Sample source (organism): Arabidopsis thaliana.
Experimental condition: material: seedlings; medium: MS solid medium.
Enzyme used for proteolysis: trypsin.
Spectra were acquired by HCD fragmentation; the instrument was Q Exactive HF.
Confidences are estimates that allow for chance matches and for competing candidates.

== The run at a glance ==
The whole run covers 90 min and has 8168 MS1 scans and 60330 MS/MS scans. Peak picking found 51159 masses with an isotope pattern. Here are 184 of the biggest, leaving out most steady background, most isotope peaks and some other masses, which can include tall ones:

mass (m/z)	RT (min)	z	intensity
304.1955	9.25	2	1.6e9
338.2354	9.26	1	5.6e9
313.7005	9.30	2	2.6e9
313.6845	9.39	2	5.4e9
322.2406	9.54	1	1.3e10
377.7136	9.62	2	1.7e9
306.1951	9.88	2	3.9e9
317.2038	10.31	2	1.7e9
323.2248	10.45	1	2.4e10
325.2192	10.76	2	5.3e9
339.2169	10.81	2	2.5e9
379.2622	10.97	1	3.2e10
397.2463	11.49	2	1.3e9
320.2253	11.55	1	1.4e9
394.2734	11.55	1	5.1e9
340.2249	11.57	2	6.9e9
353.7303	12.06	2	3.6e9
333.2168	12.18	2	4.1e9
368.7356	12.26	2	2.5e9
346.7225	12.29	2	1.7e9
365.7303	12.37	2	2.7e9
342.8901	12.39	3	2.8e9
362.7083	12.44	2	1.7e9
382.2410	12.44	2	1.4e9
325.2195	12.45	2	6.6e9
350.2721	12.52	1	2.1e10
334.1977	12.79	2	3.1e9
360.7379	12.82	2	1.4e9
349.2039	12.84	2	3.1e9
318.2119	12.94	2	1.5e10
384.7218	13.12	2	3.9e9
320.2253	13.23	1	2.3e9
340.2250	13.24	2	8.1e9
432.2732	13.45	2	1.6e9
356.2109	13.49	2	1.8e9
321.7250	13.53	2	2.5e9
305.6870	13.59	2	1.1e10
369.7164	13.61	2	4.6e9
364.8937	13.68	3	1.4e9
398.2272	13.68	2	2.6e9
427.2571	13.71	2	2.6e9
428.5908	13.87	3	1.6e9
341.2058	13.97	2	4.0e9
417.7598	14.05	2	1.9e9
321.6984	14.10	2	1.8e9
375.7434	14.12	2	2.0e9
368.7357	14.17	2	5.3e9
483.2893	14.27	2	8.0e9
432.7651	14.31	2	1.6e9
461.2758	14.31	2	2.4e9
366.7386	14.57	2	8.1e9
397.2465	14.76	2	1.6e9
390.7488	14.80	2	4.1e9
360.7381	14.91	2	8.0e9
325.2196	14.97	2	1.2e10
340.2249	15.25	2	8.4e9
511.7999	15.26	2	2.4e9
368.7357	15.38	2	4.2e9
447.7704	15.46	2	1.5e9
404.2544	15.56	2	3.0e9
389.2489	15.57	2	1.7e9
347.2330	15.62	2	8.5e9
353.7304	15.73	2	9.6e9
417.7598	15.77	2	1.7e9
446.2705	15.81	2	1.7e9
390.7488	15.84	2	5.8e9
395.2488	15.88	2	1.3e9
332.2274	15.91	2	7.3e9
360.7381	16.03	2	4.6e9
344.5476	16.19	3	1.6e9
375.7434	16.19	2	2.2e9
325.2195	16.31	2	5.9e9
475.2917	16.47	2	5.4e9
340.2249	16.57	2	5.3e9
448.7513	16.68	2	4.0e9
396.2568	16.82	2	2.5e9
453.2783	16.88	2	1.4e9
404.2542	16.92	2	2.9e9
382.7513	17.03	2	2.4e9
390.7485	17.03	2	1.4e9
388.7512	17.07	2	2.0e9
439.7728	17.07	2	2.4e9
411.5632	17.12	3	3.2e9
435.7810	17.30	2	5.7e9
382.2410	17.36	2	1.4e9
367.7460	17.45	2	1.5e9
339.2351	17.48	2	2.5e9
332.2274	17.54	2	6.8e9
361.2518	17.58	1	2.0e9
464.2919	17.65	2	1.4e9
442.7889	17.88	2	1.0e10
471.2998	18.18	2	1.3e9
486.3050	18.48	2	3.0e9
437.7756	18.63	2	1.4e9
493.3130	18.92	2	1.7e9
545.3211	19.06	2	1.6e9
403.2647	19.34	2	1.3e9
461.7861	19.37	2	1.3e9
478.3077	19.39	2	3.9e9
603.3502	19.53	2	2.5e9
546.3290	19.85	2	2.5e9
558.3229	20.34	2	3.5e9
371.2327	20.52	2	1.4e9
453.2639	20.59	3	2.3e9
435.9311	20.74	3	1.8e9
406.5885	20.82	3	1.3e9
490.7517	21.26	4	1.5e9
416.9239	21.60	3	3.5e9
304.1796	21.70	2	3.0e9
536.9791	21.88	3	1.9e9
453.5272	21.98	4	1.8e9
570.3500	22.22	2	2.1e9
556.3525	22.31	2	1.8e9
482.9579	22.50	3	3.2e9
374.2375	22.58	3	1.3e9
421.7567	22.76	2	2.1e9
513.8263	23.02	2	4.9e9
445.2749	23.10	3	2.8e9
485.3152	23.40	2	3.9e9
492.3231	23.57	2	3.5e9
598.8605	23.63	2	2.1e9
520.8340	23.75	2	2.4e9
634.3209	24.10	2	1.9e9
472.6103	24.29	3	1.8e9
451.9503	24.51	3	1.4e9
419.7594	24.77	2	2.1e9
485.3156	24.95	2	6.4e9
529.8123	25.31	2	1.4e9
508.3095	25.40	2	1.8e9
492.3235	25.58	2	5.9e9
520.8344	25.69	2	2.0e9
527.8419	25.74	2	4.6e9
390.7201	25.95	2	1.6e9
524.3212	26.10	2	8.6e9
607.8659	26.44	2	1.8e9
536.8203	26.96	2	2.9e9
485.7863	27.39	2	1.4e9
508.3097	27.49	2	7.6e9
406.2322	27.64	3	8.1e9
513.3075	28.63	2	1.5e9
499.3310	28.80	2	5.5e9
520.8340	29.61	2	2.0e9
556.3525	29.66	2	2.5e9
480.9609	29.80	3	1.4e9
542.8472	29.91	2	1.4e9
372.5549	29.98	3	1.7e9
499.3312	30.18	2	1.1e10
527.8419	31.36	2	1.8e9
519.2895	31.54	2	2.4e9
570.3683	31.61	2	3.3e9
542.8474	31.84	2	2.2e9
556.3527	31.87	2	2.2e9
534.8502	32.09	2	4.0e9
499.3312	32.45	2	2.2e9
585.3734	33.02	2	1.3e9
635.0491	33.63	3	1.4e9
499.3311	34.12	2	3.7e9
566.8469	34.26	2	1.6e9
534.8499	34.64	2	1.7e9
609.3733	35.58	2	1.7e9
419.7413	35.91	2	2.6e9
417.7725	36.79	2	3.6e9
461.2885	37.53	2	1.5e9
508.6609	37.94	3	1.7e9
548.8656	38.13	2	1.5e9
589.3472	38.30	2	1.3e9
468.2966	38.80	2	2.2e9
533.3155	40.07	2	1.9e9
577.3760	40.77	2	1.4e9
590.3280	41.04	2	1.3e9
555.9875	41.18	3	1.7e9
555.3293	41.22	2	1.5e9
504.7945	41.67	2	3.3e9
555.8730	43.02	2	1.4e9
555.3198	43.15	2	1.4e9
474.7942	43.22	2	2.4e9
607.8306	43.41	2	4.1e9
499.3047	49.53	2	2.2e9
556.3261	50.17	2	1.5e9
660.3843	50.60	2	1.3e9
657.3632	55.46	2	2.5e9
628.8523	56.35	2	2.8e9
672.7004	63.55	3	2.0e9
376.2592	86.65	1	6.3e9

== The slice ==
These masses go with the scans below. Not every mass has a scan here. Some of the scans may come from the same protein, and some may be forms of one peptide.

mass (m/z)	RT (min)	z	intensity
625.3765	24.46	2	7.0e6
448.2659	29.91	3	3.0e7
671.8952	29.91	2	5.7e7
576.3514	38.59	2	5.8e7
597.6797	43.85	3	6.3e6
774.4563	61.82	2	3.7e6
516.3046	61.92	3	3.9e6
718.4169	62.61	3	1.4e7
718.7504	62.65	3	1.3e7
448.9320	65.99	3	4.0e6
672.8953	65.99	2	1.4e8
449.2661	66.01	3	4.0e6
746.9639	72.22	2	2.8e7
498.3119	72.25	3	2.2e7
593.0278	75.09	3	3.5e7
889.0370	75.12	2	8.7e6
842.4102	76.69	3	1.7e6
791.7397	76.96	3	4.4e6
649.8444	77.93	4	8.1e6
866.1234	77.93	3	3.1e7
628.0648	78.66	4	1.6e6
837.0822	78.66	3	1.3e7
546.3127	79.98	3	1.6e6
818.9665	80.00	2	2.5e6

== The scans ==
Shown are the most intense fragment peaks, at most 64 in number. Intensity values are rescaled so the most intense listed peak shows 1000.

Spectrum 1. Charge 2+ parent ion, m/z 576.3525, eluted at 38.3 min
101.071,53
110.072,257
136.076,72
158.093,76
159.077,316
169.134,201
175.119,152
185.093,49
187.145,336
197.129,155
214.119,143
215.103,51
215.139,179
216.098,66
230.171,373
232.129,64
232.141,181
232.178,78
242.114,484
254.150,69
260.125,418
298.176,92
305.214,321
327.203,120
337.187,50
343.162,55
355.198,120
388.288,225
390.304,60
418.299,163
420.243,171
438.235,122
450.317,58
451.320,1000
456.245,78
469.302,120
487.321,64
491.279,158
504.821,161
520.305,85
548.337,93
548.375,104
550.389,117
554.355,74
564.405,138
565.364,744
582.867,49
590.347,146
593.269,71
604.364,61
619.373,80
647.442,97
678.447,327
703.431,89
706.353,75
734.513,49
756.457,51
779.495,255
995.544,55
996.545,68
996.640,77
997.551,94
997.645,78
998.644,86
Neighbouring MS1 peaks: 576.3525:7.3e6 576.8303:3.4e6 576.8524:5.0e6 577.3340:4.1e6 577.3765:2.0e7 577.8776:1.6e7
Possible peptides:
1. TGTLTLNK[TMTpro] (very strong, 99%)
Interpreted peaks:
* 451.320 = y1+
* 565.364 = y2+
* 242.114 = b3-H2O+
* 260.125 = b3+
* 678.447 = y3+
* 305.214 = tag ion
* 159.077 = b2+
* 779.495 = y4+
* 355.198 = b4-H2O+
* 548.337 = y2-NH3+
* 456.245 = b5-H2O+
* 232.129 = a3+

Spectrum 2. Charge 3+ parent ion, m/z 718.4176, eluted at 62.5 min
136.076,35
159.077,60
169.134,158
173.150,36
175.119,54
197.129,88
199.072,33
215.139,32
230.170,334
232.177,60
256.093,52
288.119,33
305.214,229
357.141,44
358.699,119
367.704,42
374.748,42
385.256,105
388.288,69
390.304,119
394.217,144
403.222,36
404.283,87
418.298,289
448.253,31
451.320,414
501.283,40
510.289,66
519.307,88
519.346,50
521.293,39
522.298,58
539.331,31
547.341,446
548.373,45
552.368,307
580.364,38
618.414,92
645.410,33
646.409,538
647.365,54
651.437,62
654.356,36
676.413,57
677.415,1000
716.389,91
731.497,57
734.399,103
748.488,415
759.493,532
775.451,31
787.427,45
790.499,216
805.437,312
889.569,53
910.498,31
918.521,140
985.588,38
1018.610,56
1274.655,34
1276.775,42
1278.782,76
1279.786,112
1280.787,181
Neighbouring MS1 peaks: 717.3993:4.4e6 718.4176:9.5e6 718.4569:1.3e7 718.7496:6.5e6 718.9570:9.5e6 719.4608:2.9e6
Possible peptides:
1. [TMTpro]-VDQSALTGESLPVTK[TMTpro] (very strong, 99%)
Interpreted peaks:
* 748.488 = y4+
* 451.320 = y1+
* 805.437 = b5+
* 552.368 = y2+
* 305.214 = tag ion
* 918.521 = b6+
* 734.399 = b4+
* 716.389 = b4-H2O+
* 519.307 = b2+
* 404.283 = b1+
* 651.437 = y3+
* 647.365 = b3+
* 787.427 = b5-H2O+
* 374.748 = y4++
* 1274.655 = b10-H2O+
* 288.119 = int. TGE
* 539.331 = y7++

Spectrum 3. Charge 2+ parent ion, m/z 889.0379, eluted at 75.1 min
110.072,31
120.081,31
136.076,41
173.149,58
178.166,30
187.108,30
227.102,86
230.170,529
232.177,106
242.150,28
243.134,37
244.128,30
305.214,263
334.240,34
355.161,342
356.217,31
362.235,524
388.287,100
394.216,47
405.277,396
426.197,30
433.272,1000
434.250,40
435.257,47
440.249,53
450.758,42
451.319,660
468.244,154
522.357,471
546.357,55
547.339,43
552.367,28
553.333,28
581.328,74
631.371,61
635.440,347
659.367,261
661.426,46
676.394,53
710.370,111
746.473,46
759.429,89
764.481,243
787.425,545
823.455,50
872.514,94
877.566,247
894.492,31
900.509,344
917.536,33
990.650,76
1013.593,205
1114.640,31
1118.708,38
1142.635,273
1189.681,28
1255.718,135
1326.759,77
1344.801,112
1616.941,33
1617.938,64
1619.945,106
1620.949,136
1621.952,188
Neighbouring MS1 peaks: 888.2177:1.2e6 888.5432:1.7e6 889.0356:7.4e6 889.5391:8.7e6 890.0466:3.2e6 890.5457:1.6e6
Possible peptides:
1. [TMTpro]-GAPEQILELAK[TMTpro] (very strong, 99%)
Interpreted peaks:
* 433.272 = b2+
* 451.319 = y1+
* 787.425 = b5+
* 362.235 = b1+
* 522.357 = y2+
* 405.277 = a2+
* 635.440 = y3+
* 900.509 = b6+
* 355.161 = int. PEQ
* 1142.635 = b8+
* 305.214 = tag ion
* 659.367 = b4+
* 877.566 = y5+
* 764.481 = y4+
* 1013.593 = b7+
* 468.244 = int. PEQI
* 1255.718 = b9+
* 1344.801 = y9+
* 710.370 = int. PEQILE
* 872.514 = a6+
* 759.429 = a5+
* 227.102 = int. PE
* 1326.759 = b10+
* 990.650 = y6+
* 581.328 = int. PEQIL
* 631.371 = a4+
* 746.473 = y4-H2O+
* 1118.708 = y7+
* 243.134 = int. LE
* 334.240 = a1+
* 1114.640 = a8+
* 356.217 = int. ILE
* 426.197 = int. APEQ
* 242.150 = int. QI

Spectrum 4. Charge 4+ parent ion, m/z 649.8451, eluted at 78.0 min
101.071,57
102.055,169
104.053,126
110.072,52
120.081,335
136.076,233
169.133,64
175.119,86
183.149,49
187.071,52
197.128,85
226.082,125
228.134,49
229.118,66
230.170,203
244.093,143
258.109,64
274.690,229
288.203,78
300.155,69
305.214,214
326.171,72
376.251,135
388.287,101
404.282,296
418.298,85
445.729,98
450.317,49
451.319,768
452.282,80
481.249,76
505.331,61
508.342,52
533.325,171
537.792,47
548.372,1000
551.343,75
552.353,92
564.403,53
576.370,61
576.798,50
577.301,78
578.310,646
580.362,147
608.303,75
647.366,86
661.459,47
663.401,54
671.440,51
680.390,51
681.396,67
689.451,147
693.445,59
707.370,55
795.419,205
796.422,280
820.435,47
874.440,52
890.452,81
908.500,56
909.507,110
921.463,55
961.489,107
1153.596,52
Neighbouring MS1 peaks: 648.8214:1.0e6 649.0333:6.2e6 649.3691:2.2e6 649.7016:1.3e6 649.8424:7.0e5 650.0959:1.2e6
Possible peptides:
1. [TMTpro]-VENQDAIDAAMVGMLADPK[TMTpro] (strong, 90%)
Interpreted peaks:
* 548.372 = y2+
* 451.319 = y1+
* 404.282 = b1+
* 274.690 = y2++
* 305.214 = tag ion
* 533.325 = b2+
* 102.055 = imm E
* 104.053 = imm M
* 961.489 = b6+
* 647.366 = b3+
* 890.452 = b5+
* 300.155 = int. DAI
* 258.109 = int. DAA
* 505.331 = a2+
* 101.071 = imm Q
* 663.401 = y3+
Likely interfering peptide: [TMTpro]-FVEDLNEMLPK[TMTpro], 3+, precursor 648.36. Ions: y3+ 661.459, b3+ 680.390, b4+ 795.419, b5+ 908.500

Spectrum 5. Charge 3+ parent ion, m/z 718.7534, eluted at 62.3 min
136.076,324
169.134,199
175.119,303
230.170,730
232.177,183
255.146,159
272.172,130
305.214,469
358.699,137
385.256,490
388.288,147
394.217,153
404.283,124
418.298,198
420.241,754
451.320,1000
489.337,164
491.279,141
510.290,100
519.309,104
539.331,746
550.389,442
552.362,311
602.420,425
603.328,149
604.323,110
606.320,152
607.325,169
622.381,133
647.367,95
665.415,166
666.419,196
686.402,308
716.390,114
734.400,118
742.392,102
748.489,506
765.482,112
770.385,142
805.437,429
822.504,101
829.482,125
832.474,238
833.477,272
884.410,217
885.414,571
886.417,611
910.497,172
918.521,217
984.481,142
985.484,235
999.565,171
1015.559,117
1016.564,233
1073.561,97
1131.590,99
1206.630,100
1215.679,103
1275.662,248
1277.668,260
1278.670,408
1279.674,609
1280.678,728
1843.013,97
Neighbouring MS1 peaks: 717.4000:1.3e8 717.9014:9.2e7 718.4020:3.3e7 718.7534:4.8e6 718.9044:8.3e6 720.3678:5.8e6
Possible peptides:
1. [TMTpro]-VDQSALTGESLPVTK[TMTpro] selected as M+1 (very strong, 99%)
Interpreted peaks:
* 451.320 = y1+
* 539.331 = y7++
* 748.489 = y4+
* 305.214 = tag ion
* 805.437 = b5+
* 552.362 = y2+
* 918.521 = b6+
* 404.283 = b1+
* 734.400 = b4+
* 716.390 = b4-H2O+
* 519.309 = b2+
* 647.367 = b3+

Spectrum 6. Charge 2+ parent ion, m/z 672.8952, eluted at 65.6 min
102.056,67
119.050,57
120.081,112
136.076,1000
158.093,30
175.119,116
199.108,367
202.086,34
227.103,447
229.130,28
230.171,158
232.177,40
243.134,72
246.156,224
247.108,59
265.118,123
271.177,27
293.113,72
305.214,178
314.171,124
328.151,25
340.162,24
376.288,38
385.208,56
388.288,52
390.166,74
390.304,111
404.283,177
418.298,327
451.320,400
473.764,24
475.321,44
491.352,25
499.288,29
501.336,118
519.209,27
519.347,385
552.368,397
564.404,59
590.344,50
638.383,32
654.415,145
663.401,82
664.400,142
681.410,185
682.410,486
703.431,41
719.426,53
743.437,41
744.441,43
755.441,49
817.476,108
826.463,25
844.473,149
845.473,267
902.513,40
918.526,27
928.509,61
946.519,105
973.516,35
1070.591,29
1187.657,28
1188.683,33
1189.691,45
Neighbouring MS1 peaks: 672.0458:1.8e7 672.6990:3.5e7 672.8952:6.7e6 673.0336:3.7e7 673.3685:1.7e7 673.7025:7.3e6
Possible peptides:
1. [TMTpro]-LGDIIPADAR (strong, 90%)
Interpreted peaks:
* 418.298 = b1+
* 246.156 = y2+
* 305.214 = tag ion
* 175.119 = y1+
* 390.304 = a1+
* 590.344 = b3+
* 755.441 = y7+
* 475.321 = b2+
* 703.431 = b4+
* 158.093 = y1-NH3+
* 229.130 = y2-NH3+
Likely interfering peptide: [TMTpro]-LTYYTPEYETK[TMTpro], 3+, precursor 672.70. Ions: y1+ 451.320, b2+ 519.347, y2+ 552.368, y3+ 681.410, b3+ 682.410, y4+ 844.473, b4+ 845.473, b5+ 946.519, y5+ 973.516

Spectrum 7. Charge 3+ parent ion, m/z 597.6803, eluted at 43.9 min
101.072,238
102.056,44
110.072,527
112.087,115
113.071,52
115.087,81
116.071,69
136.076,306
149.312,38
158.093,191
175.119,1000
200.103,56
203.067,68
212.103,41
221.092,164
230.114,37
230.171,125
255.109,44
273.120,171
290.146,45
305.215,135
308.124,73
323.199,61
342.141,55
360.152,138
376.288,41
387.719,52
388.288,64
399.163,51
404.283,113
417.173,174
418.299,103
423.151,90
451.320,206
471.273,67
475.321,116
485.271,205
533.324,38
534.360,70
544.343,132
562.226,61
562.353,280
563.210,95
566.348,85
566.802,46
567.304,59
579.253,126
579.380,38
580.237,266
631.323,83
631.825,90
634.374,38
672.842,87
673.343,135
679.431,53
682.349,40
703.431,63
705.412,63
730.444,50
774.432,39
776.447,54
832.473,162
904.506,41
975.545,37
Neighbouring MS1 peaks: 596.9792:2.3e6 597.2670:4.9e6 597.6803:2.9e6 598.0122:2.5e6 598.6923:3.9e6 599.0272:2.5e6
Possible peptides:
1. [TMTpro]-LDTAAQAHIDK[TMTpro] (very strong, 99%)
Interpreted peaks:
* 110.072 = imm H
* 101.072 = imm Q
* 451.320 = y1+
* 305.215 = tag ion
* 418.299 = b1+
* 566.348 = y2+
* 705.412 = b4+
* 776.447 = b5+
* 679.431 = y3+
* 904.506 = b6+
* 634.374 = b3+
* 533.324 = b2+
* 975.545 = b7+

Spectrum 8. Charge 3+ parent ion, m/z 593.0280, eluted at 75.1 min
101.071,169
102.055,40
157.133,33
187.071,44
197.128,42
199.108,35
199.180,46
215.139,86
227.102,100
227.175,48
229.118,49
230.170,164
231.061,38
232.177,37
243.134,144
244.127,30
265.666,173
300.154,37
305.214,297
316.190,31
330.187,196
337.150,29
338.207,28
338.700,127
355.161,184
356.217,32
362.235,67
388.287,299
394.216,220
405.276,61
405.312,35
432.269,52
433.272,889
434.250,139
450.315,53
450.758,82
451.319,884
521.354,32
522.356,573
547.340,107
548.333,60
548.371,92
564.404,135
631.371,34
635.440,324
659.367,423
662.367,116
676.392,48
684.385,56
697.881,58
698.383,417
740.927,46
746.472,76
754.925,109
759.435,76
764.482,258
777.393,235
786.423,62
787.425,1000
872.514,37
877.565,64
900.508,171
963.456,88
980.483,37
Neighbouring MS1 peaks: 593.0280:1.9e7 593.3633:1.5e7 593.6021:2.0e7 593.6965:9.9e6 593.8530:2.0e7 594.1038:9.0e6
Same neutral mass as scan 3, in a different charge state and at about the same time. Shared peaks include scan 3's b4+, b5+, b6+, y1+, y2+, y3+, y4+ and y5+.
Possible peptides:
1. [TMTpro]-GAPEQILELAK[TMTpro] (very strong, 99%)
Interpreted peaks:
* 787.425 = b5+
* 433.272 = b2+
* 451.319 = y1+
* 522.356 = y2+
* 659.367 = b4+
* 635.440 = y3+
* 305.214 = tag ion
* 764.482 = y4+
* 355.161 = int. PEQ
* 900.508 = b6+
* 101.071 = imm Q
* 243.134 = int. LE
* 227.102 = int. PE
* 215.139 = int. LE-CO
* 746.472 = y4-H2O+
* 759.435 = a5+
* 362.235 = b1+
* 877.565 = y5+
* 405.276 = a2+
* 227.175 = int. IL
* 199.180 = int. IL-CO
* 102.055 = imm E
* 872.514 = a6+
* 199.108 = int. PE-CO
* 631.371 = a4+
* 356.217 = int. ILE
* 337.150 = int. PEQ-H2O
* 338.207 = int. ILE-H2O

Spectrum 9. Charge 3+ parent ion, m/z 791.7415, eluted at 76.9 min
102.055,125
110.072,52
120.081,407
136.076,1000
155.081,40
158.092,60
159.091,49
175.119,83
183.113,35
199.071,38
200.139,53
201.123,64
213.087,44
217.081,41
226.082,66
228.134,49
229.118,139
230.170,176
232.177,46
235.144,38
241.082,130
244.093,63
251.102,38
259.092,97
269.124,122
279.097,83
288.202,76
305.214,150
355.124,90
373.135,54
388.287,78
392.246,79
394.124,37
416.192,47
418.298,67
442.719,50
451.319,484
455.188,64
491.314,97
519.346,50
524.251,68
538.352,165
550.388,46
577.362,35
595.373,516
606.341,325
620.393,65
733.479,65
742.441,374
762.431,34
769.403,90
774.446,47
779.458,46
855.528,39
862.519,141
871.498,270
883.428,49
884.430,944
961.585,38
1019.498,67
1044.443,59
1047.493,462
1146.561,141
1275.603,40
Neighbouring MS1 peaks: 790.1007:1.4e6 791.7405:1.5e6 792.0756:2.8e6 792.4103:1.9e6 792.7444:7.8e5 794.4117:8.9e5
Possible peptides:
1. [TMTpro]-SVDYDYVEENLFGSK[TMTpro] (very strong, 99%)
Interpreted peaks:
* 136.076 = imm Y
* 884.430 = b5+
* 595.373 = y3+
* 451.319 = y1+
* 1047.493 = b6+
* 120.081 = imm F
* 742.441 = y4+
* 606.341 = b3+
* 538.352 = y2+
* 305.214 = tag ion
* 1146.561 = b7+
* 229.118 = int. VE
* 241.082 = int. EE-H2O
* 102.055 = imm E
* 259.092 = int. EE
* 491.314 = b2+
* 769.403 = b4+
* 355.124 = int. EEN-H2O
* 279.097 = int. DY
* 392.246 = b1+
* 1019.498 = a6+
* 226.082 = int. EN-H2O
* 201.123 = int. VE-CO
* 244.093 = int. EN
* 373.135 = int. EEN
* 200.139 = int. NL-CO
* 228.134 = int. NL
* 1275.603 = b8+
* 855.528 = y5+
* 251.102 = int. DY-CO
* 394.124 = int. DYD
* 577.362 = y3-H2O+

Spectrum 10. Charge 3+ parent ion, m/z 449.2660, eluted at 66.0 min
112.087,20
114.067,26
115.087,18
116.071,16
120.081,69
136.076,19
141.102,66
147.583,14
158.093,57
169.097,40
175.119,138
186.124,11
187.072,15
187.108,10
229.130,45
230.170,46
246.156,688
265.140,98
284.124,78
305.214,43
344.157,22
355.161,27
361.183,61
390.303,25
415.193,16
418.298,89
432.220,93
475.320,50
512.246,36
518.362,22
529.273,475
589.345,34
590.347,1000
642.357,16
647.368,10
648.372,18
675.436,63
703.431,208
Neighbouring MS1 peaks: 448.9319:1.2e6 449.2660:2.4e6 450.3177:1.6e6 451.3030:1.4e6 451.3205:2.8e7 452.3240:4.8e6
Possible peptides:
1. [TMTpro]-LGDIIPADAR selected as M+1 (very strong, 99%)
Interpreted peaks:
* 590.347 = b3+
* 246.156 = y2+
* 529.273 = y5+
* 703.431 = b4+
* 175.119 = y1+
* 265.140 = y5++
* 432.220 = y4+
* 418.298 = b1+
* 284.124 = int. PAD
* 141.102 = int. PA-CO
* 675.436 = a4+
* 361.183 = y3+
* 158.093 = y1-NH3+
* 475.320 = b2+
* 229.130 = y2-NH3+
* 305.214 = tag ion
* 169.097 = int. PA
* 512.246 = y5-NH3+
* 355.161 = int. PADA
* 390.303 = a1+
* 344.157 = y3-NH3+
* 112.087 = imm R-NH3
* 642.357 = y6+
* 415.193 = y4-NH3+
* 187.072 = int. AD

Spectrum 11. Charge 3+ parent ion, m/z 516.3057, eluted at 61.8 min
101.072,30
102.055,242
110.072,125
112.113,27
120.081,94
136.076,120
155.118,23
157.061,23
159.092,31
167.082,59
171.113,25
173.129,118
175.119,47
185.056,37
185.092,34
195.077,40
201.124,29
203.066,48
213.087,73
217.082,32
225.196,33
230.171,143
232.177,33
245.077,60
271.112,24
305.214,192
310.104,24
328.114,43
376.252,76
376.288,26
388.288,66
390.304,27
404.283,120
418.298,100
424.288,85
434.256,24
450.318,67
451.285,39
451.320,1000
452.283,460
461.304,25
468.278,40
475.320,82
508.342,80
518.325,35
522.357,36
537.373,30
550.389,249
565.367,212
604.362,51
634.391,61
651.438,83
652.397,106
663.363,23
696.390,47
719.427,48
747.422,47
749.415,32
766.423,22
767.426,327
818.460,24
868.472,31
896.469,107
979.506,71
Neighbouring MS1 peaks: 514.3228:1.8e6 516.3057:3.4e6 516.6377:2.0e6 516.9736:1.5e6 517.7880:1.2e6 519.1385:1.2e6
Possible peptides:
1. [TMTpro]-FLSDETVK[TMTpro] (very strong, 99%)
Interpreted peaks:
* 451.320 = y1+
* 452.283 = b1+
* 767.426 = b4+
* 550.389 = y2+
* 102.055 = imm E
* 565.367 = b2+
* 305.214 = tag ion
* 173.129 = int. LS-CO
* 896.469 = b5+
* 652.397 = b3+
* 120.081 = imm F
* 424.288 = a1+
* 651.438 = y3+
* 979.506 = b6-H2O+
* 634.391 = b3-H2O+
* 245.077 = int. DE
* 203.066 = int. SD
* 185.056 = int. SD-H2O
* 749.415 = b4-H2O+
* 217.082 = int. DE-CO
* 868.472 = a5+
* 537.373 = a2+
* 201.124 = int. LS

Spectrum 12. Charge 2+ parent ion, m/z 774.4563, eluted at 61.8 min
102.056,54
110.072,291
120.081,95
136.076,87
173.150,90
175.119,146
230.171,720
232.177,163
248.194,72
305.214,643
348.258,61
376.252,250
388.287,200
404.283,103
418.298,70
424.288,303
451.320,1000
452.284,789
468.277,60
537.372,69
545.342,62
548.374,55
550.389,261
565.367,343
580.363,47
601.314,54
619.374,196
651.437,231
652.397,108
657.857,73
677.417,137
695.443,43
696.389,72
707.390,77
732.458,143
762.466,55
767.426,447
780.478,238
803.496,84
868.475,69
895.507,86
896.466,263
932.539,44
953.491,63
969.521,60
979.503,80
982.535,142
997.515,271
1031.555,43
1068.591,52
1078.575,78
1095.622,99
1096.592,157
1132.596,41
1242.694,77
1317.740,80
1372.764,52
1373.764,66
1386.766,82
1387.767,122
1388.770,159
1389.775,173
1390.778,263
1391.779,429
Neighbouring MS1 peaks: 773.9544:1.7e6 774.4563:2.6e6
Possible peptides:
1. [TMTpro]-FLSDETVK[TMTpro] selected as M+1 (very strong, 99%)
Interpreted peaks:
* 451.320 = y1+
* 452.284 = b1+
* 305.214 = tag ion
* 767.426 = b4+
* 565.367 = b2+
* 424.288 = a1+
* 997.515 = b6+
* 896.466 = b5+
* 550.389 = y2+
* 780.478 = y4+
* 651.437 = y3+
* 1096.592 = b7+
* 982.535 = y6+
* 652.397 = b3+
* 1095.622 = y7+
* 120.081 = imm F
* 895.507 = y5+
* 979.503 = b6-H2O+
* 1078.575 = b7-H2O+
* 537.372 = a2+
* 868.475 = a5+
* 969.521 = a6+
* 762.466 = y4-H2O+
* 102.056 = imm E
* 1068.591 = a7+

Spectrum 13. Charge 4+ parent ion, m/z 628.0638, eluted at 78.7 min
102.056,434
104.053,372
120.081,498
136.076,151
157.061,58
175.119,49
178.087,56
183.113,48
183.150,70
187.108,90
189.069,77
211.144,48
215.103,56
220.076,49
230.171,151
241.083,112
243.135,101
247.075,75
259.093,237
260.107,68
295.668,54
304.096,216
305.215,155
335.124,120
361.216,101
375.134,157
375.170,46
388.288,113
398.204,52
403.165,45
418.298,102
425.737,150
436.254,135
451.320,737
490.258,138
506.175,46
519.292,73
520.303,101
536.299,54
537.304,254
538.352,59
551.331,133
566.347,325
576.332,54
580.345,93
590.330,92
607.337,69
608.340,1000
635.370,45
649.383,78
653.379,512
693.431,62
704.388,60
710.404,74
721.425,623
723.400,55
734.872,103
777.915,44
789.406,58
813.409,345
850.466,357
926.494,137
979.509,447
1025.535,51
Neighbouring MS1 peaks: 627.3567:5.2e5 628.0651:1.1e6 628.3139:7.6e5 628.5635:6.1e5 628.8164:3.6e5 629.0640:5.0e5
Possible peptides:
1. [TMTpro]-MTAIEEMAGMDVLC[Carbamidomethyl]SDK[TMTpro] (very strong, 99%)
Interpreted peaks:
* 608.340 = b3+
* 451.320 = y1+
* 721.425 = b4+
* 653.379 = y3+
* 979.509 = b6+
* 102.056 = imm E
* 104.053 = imm M
* 850.466 = b5+
* 813.409 = y4+
* 566.347 = y2+
* 537.304 = b2+
* 259.093 = int. EE
* 304.096 = int. GMD
* 375.134 = int. AGMD
* 305.215 = tag ion
* 926.494 = y5+
* 436.254 = b1+
* 241.083 = int. EE-H2O
* 243.135 = int. IE
* 580.345 = a3+
* 590.330 = b3-H2O+
* 187.108 = int. DV-CO
* 189.069 = int. GM
* 247.075 = int. MD
* 519.292 = b2-H2O+
* 260.107 = int. MAG
* 693.431 = a4+
* 215.103 = int. DV
* 398.204 = y4-H2O++
* 635.370 = y3-H2O+
* 403.165 = int. GMDV

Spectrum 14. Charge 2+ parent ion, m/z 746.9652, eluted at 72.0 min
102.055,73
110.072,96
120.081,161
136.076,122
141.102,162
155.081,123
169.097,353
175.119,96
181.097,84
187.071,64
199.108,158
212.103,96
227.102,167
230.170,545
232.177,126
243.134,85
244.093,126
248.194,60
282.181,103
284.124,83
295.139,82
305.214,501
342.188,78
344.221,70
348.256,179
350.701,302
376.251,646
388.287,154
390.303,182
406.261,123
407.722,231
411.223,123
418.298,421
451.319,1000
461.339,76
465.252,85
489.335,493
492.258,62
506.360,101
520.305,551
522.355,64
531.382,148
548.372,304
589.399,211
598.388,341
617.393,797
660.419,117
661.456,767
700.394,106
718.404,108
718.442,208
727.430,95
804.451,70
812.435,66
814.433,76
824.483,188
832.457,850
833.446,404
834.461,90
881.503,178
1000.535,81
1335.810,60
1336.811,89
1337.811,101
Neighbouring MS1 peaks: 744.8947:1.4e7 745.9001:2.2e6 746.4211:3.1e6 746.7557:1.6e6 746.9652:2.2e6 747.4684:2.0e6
Possible peptides:
1. [TMTpro]-LLEGDPLK[TMTpro] (strong, 95%)
Interpreted peaks:
* 451.319 = y1+
* 661.456 = y3+
* 305.214 = tag ion
* 418.298 = b1+
* 390.303 = a1+
* 531.382 = b2+
* 660.419 = b3+
* 102.055 = imm E
Likely interfering peptide: [TMTpro]-TNPTNPAIELGPEFK[TMTpro], 3+, precursor 746.09. Ions: b2+ 520.305, y2+ 598.388, b4+ 718.404, y3+ 727.430, y4+ 824.483, y5+ 881.503, b7+ 1000.535

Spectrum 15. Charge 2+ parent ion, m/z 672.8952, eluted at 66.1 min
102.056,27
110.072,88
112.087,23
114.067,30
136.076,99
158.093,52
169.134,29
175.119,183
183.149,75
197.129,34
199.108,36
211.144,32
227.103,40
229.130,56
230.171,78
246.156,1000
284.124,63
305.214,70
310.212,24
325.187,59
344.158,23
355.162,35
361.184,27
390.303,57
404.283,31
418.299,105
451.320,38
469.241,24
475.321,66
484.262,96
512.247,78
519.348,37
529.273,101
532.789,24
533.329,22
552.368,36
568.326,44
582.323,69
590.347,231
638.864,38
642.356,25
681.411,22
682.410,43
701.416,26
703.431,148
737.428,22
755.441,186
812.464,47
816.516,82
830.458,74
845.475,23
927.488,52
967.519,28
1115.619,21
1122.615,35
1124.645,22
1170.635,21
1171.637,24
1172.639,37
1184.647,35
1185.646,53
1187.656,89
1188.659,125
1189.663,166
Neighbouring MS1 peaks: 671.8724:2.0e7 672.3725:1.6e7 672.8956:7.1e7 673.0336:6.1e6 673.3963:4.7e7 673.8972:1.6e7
Same precursor as scan 6. Recurring here: that scan's b1+, b2+, b3+, b4+, y1+, y2+ and y7+.
Possible peptides:
1. [TMTpro]-LGDIIPADAR (very strong, 99%)
Interpreted peaks:
* 246.156 = y2+
* 590.347 = b3+
* 755.441 = y7+
* 175.119 = y1+
* 703.431 = b4+
* 418.299 = b1+
* 529.273 = y5+
* 816.516 = b5+
* 512.247 = y5-NH3+
* 183.149 = int. IP-CO
* 305.214 = tag ion
* 475.321 = b2+
* 284.124 = int. PAD
* 390.303 = a1+
* 229.130 = y2-NH3+
* 158.093 = y1-NH3+
* 927.488 = y9+
* 355.162 = int. PADA
* 211.144 = int. IP
* 361.184 = y3+
* 642.356 = y6+
* 112.087 = imm R-NH3
* 344.158 = y3-NH3+
* 737.428 = y7-H2O+

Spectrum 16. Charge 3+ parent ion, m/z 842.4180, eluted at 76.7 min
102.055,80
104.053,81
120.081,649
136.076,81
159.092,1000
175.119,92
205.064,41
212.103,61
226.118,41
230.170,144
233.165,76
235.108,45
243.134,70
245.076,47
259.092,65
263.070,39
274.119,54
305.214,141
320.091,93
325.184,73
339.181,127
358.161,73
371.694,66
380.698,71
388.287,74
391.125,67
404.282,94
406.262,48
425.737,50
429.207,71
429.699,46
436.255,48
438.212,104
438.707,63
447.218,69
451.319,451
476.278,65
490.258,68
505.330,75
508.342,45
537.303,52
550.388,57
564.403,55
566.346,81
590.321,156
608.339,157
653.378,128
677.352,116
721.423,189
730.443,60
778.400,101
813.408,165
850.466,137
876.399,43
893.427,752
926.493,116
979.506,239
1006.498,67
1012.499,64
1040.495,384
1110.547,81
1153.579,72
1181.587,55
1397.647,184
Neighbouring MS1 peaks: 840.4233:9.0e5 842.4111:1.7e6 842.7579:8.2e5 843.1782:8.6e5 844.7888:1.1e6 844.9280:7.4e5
Relative to scan 13, the neutral mass is about 16.01 Da heavier. Recurring here: that scan's b4+, b5+, b6+, y1+, y2+, y3+, y4+ and y5+.
Possible peptides:
1. [TMTpro]-MTAIEEMAGM[Oxidation]DVLC[Carbamidomethyl]SDK[TMTpro] (very strong, 98%)
Interpreted peaks:
* 451.319 = y1+
* 979.506 = b6+
* 721.423 = b4+
* 813.408 = y4+
* 608.339 = b3+
* 305.214 = tag ion
* 850.466 = b5+
* 653.378 = y3+
* 926.493 = y5+
* 320.091 = int. GM[Oxidation]D
* 566.346 = y2+
* 1110.547 = b7+
* 104.053 = imm M
* 102.055 = imm E
* 391.125 = int. AGM[Oxidation]D
* 1181.587 = b8+
* 537.303 = b2+
* 436.255 = b1+

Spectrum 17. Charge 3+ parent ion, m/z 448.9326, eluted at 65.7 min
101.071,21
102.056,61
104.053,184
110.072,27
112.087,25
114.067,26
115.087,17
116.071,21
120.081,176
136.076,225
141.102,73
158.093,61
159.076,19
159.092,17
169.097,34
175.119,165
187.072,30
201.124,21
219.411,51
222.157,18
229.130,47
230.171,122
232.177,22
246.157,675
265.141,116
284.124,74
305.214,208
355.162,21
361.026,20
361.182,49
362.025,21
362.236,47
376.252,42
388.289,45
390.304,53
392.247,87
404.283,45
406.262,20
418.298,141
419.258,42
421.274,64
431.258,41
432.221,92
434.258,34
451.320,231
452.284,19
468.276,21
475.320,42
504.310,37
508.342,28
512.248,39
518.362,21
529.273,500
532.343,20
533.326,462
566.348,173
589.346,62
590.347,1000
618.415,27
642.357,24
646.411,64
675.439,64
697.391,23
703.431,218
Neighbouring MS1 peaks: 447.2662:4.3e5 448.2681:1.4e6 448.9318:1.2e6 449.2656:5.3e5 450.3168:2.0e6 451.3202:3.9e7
Same neutral mass as scan 6, in a different charge state and at about the same time. The peaks in common include that scan's b1+, b2+, b3+, b4+, y1+ and y2+.
Possible peptides:
1. [TMTpro]-LGDIIPADAR (very strong, 99%)
Interpreted peaks:
* 590.347 = b3+
* 246.157 = y2+
* 529.273 = y5+
* 703.431 = b4+
* 305.214 = tag ion
* 175.119 = y1+
* 418.298 = b1+
* 265.141 = y5++
* 432.221 = y4+
* 284.124 = int. PAD
* 141.102 = int. PA-CO
* 675.439 = a4+
* 158.093 = y1-NH3+
* 390.304 = a1+
* 361.182 = y3+
* 229.130 = y2-NH3+
* 475.320 = b2+
* 512.248 = y5-NH3+
* 169.097 = int. PA
* 187.072 = int. AD
* 112.087 = imm R-NH3
* 642.357 = y6+
* 355.162 = int. PADA
* 159.076 = int. AD-CO

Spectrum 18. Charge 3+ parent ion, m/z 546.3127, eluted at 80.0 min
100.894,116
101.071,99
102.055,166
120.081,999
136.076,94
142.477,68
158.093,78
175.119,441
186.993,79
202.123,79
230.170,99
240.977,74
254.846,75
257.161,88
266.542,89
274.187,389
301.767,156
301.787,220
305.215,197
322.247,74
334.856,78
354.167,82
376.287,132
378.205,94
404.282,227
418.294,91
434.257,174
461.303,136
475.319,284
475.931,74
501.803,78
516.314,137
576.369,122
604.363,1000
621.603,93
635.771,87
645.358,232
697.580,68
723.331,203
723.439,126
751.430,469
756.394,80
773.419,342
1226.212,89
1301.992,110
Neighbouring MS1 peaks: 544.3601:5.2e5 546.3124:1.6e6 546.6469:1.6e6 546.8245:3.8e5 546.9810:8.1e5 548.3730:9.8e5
Possible peptides:
1. [TMTpro]-VAEFLQELEVR (very strong, 99%)
Interpreted peaks:
* 604.363 = b3+
* 120.081 = imm F
* 751.430 = b4+
* 175.119 = y1+
* 274.187 = y2+
* 773.419 = y6+
* 475.319 = b2+
* 645.358 = y5+
* 404.282 = b1+
* 305.215 = tag ion
* 102.055 = imm E
* 516.314 = y4+
* 376.287 = a1+
* 723.439 = a4+
* 576.369 = a3+
* 101.071 = imm Q
* 378.205 = y6-H2O++
* 257.161 = y2-NH3+
* 756.394 = y6-NH3+
* 158.093 = y1-NH3+

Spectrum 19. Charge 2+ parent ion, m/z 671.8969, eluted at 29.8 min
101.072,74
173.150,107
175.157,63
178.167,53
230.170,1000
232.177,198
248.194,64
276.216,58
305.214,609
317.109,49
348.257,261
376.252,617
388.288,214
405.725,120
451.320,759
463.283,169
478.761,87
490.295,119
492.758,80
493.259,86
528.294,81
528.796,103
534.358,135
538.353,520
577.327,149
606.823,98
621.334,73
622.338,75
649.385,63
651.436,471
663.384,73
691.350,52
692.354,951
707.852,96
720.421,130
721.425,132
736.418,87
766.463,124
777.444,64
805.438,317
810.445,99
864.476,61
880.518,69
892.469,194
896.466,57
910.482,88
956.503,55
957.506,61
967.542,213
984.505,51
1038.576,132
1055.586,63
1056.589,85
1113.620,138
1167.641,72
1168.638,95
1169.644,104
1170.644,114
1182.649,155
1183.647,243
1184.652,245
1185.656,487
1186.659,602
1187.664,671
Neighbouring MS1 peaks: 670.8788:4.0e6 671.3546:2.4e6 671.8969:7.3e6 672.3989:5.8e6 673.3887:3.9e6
Possible peptides:
1. [TMTpro]-ASNDLSK[TMTpro] (very strong, 99%)
Interpreted peaks:
* 692.354 = b4+
* 451.320 = y1+
* 376.252 = b1+
* 305.214 = tag ion
* 538.353 = y2+
* 651.436 = y3+
* 805.438 = b5+
* 348.257 = a1+
* 967.542 = y6+
* 892.469 = b6+
* 463.283 = b2+
* 577.327 = b3+
* 766.463 = y4+
* 663.384 = parent-NH3++
* 777.444 = a5+
* 864.476 = a6+
* 317.109 = int. SND

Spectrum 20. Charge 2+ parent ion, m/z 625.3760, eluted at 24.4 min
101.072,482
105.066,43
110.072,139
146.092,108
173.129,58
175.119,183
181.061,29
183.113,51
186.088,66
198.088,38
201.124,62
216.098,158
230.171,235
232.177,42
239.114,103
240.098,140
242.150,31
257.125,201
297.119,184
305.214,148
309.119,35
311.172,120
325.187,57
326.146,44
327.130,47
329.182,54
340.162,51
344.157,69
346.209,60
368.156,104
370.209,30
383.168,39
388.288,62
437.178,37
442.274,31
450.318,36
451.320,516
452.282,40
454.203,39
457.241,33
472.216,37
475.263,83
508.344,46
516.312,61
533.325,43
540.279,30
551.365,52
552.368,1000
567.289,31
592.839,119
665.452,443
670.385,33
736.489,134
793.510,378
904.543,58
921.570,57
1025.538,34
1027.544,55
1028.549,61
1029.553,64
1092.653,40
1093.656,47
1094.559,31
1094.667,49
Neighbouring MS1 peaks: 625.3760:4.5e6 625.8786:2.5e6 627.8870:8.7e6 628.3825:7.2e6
Possible peptides:
1. LSQQGAITK[TMTpro] (very strong, 99%)
Interpreted peaks:
* 552.368 = y2+
* 451.320 = y1+
* 101.072 = imm Q
* 665.452 = y3+
* 793.510 = y5+
* 257.125 = int. QQ
* 216.098 = int. SQ
* 305.214 = tag ion
* 736.489 = y4+
* 311.172 = b3-H2O+
* 344.157 = int. SQQ
* 186.088 = int. QG
* 201.124 = b2+
* 516.312 = y7-H2O++
* 173.129 = a2+
* 904.543 = y6-NH3+
* 921.570 = y6+
* 329.182 = b3+
* 183.113 = b2-H2O+
* 326.146 = int. SQQ-H2O
* 452.282 = y6-H2O++
* 198.088 = int. SQ-H2O
* 457.241 = b4+
* 242.150 = int. GAI
* 567.289 = b6-H2O+
* 370.209 = int. QGAI

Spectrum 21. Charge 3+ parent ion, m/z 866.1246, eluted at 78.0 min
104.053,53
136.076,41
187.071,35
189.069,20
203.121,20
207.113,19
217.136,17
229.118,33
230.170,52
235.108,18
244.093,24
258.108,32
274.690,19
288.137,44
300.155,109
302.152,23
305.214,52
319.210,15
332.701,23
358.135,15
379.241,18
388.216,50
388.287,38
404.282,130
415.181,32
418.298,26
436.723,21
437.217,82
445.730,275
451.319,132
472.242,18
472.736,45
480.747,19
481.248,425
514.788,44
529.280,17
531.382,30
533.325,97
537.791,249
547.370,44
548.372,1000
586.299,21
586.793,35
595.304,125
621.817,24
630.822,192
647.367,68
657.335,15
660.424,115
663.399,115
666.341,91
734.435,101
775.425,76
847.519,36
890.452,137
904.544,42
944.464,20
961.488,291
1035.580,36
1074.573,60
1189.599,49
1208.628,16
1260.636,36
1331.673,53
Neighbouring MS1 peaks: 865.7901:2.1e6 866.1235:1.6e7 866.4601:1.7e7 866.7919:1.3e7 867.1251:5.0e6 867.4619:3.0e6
The same neutral mass as scan 4, at another charge and at about the same time. Recurring here: scan 4's b2+, b3+, b5+, b6+, y1+, y2+, y2++ and y3+.
Possible peptides:
1. [TMTpro]-VENQDAIDAAMVGMLADPK[TMTpro] (very strong, 99%)
Interpreted peaks:
* 548.372 = y2+
* 961.488 = b6+
* 890.452 = b5+
* 451.319 = y1+
* 404.282 = b1+
* 663.399 = y3+
* 300.155 = int. DAI
* 734.435 = y4+
* 533.325 = b2+
* 775.425 = b4+
* 647.367 = b3+
* 1074.573 = b7+
* 1331.673 = b10+
* 104.053 = imm M
* 305.214 = tag ion
* 1189.599 = b8+
* 288.137 = int. MVG
* 1260.636 = b9+
* 1035.580 = y7+
* 847.519 = y5+
* 187.071 = int. DA
* 229.118 = int. ID
* 415.181 = int. DAID
* 258.108 = int. DAA
* 244.093 = int. EN
* 302.152 = int. AMV
* 944.464 = b6-NH3+
* 189.069 = int. GM
* 274.690 = y2++
* 358.135 = int. NQD

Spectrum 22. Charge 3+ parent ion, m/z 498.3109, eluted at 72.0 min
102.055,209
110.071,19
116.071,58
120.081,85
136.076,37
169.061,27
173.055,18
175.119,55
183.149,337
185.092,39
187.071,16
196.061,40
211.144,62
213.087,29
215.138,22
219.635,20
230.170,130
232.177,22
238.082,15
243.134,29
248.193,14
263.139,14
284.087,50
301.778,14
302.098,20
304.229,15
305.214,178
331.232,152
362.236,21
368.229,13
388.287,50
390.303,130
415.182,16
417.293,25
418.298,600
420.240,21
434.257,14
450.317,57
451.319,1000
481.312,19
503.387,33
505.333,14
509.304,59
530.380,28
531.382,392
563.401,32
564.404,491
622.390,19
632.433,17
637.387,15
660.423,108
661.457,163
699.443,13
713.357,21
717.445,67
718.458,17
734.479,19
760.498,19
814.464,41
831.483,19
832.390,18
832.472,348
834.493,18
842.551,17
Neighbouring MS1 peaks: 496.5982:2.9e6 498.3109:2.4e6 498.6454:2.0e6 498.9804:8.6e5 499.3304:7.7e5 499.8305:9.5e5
Same neutral mass as scan 14, at another charge and at about the same time. The peaks in common include that scan's b1+, b2+, b3+, y1+ and y3+.
Possible peptides:
1. [TMTpro]-LLEGDPLK[TMTpro] (very strong, 99%)
Interpreted peaks:
* 451.319 = y1+
* 418.298 = b1+
* 564.404 = y2+
* 531.382 = b2+
* 832.472 = b5+
* 183.149 = int. PL-CO
* 102.055 = imm E
* 305.214 = tag ion
* 661.457 = y3+
* 331.232 = y3++
* 390.303 = a1+
* 660.423 = b3+
* 717.445 = b4+
* 211.144 = int. PL
* 284.087 = int. EGD-H2O
* 814.464 = b5-H2O+
* 185.092 = int. DP-CO
* 503.387 = a2+
* 243.134 = int. LE
* 213.087 = int. DP
* 169.061 = int. EG-H2O
* 215.138 = int. LE-CO
* 302.098 = int. EGD
* 173.055 = int. GD
* 632.433 = a3+
* 187.071 = int. EG
* 415.182 = int. LEGD

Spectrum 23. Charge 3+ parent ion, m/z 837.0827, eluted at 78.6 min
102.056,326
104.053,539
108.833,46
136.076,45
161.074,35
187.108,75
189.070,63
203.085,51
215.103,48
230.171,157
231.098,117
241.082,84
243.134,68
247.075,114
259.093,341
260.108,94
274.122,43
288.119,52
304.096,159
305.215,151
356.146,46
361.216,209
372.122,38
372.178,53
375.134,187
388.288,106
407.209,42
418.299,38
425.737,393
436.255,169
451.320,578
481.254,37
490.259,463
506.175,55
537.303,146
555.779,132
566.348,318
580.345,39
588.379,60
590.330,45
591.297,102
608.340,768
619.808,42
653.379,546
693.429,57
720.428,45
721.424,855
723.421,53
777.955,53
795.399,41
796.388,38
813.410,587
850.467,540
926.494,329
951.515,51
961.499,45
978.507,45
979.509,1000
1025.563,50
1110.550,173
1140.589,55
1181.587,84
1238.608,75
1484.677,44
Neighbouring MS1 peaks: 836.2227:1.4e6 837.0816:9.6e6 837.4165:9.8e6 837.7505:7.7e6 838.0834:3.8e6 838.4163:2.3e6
The same neutral mass as scan 13, in a different charge state and at about the same time. Recurring here: that scan's b4+, b5+, b6+, y1+, y2+, y3+, y4+ and y5+.
Possible peptides:
1. [TMTpro]-MTAIEEMAGMDVLC[Carbamidomethyl]SDK[TMTpro] (very strong, 99%)
Interpreted peaks:
* 979.509 = b6+
* 721.424 = b4+
* 608.340 = b3+
* 813.410 = y4+
* 451.320 = y1+
* 653.379 = y3+
* 850.467 = b5+
* 104.053 = imm M
* 259.093 = int. EE
* 926.494 = y5+
* 102.056 = imm E
* 566.348 = y2+
* 375.134 = int. AGMD
* 1110.550 = b7+
* 436.255 = b1+
* 304.096 = int. GMD
* 305.215 = tag ion
* 537.303 = b2+
* 231.098 = int. EE-CO
* 247.075 = int. MD
* 260.108 = int. MAG
* 241.082 = int. EE-H2O
* 1181.587 = b8+
* 187.108 = int. DV-CO
* 1238.608 = b9+
* 243.134 = int. IE
* 189.070 = int. GM
* 693.429 = a4+
* 1140.589 = y7+
* 372.178 = int. IEE
* 951.515 = a6+
* 203.085 = int. MA
* 1025.563 = y6+
* 215.103 = int. DV
* 961.499 = b6-H2O+
* 590.330 = b3-H2O+
* 1484.677 = b11+
* 274.122 = int. LC[Carbamidomethyl]
* 407.209 = y4++
* 795.399 = y4-H2O+
* 580.345 = a3+
* 796.388 = y4-NH3+
* 161.074 = int. GM-CO

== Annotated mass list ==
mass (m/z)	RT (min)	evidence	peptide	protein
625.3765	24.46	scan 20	LSQQGAITK[TMTpro]	AHA2 (or a close relative)
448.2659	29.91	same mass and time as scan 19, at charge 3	[TMTpro]-ASNDLSK[TMTpro]	AHA2
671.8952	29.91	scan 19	[TMTpro]-ASNDLSK[TMTpro]	AHA2
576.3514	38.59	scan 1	TGTLTLNK[TMTpro]	AHA2 (or a close relative)
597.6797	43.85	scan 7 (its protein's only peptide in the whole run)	[TMTpro]-LDTAAQAHIDK[TMTpro]	mannose-1-phosphate guanylyltransferase (A0A178V7C0) (rests on one peptide)
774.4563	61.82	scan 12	[TMTpro]-FLSDETVK[TMTpro] selected as M+1	GSTU16
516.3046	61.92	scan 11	[TMTpro]-FLSDETVK[TMTpro]	GSTU16
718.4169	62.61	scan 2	[TMTpro]-VDQSALTGESLPVTK[TMTpro]	AHA2 (or a close relative)
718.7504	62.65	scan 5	[TMTpro]-VDQSALTGESLPVTK[TMTpro] selected as M+1	AHA2 (or a close relative)
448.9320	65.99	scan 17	[TMTpro]-LGDIIPADAR	AHA2 (or a close relative)
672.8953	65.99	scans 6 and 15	[TMTpro]-LGDIIPADAR	AHA2 (or a close relative)
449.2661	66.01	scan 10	[TMTpro]-LGDIIPADAR selected as M+1	AHA2 (or a close relative)
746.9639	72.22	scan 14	[TMTpro]-LLEGDPLK[TMTpro]	AHA2 (or a close relative)
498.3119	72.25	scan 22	[TMTpro]-LLEGDPLK[TMTpro]	AHA2 (or a close relative)
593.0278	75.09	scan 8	[TMTpro]-GAPEQILELAK[TMTpro]	AHA2
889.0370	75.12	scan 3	[TMTpro]-GAPEQILELAK[TMTpro]	AHA2
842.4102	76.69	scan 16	[TMTpro]-MTAIEEMAGM[Oxidation]DVLC[Carbamidomethyl]SDK[TMTpro]	AHA2 (or a close relative)
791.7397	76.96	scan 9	[TMTpro]-SVDYDYVEENLFGSK[TMTpro]	GSTU16
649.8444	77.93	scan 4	[TMTpro]-VENQDAIDAAMVGMLADPK[TMTpro]	AHA2 (or a close relative)
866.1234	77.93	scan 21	[TMTpro]-VENQDAIDAAMVGMLADPK[TMTpro]	AHA2 (or a close relative)
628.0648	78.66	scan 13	[TMTpro]-MTAIEEMAGMDVLC[Carbamidomethyl]SDK[TMTpro]	AHA2 (or a close relative)
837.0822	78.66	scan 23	[TMTpro]-MTAIEEMAGMDVLC[Carbamidomethyl]SDK[TMTpro]	AHA2 (or a close relative)
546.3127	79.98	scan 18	[TMTpro]-VAEFLQELEVR	GSTU16
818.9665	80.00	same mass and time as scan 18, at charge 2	[TMTpro]-VAEFLQELEVR	GSTU16

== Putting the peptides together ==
- Scans 1, 2, 3, 4, 5, 6, 8, 10, 13, 14, 15, 16, 17, 19, 20, 21, 22 and 23: 9 peptides of ATPase 2, plasma membrane-type (AHA2, P19456). These scans cover residues 158-190, 304-312, 314-338, 368-386 and 424-441 of its 948 residues. 7 of the peptides could also come from a close relative.
- Scans 9, 11, 12 and 18: 3 peptides of Glutathione S-transferase U16 (GSTU16, Q9XIF8). These scans cover residues 29-43, 200-207 and 216-226 of its 234 residues.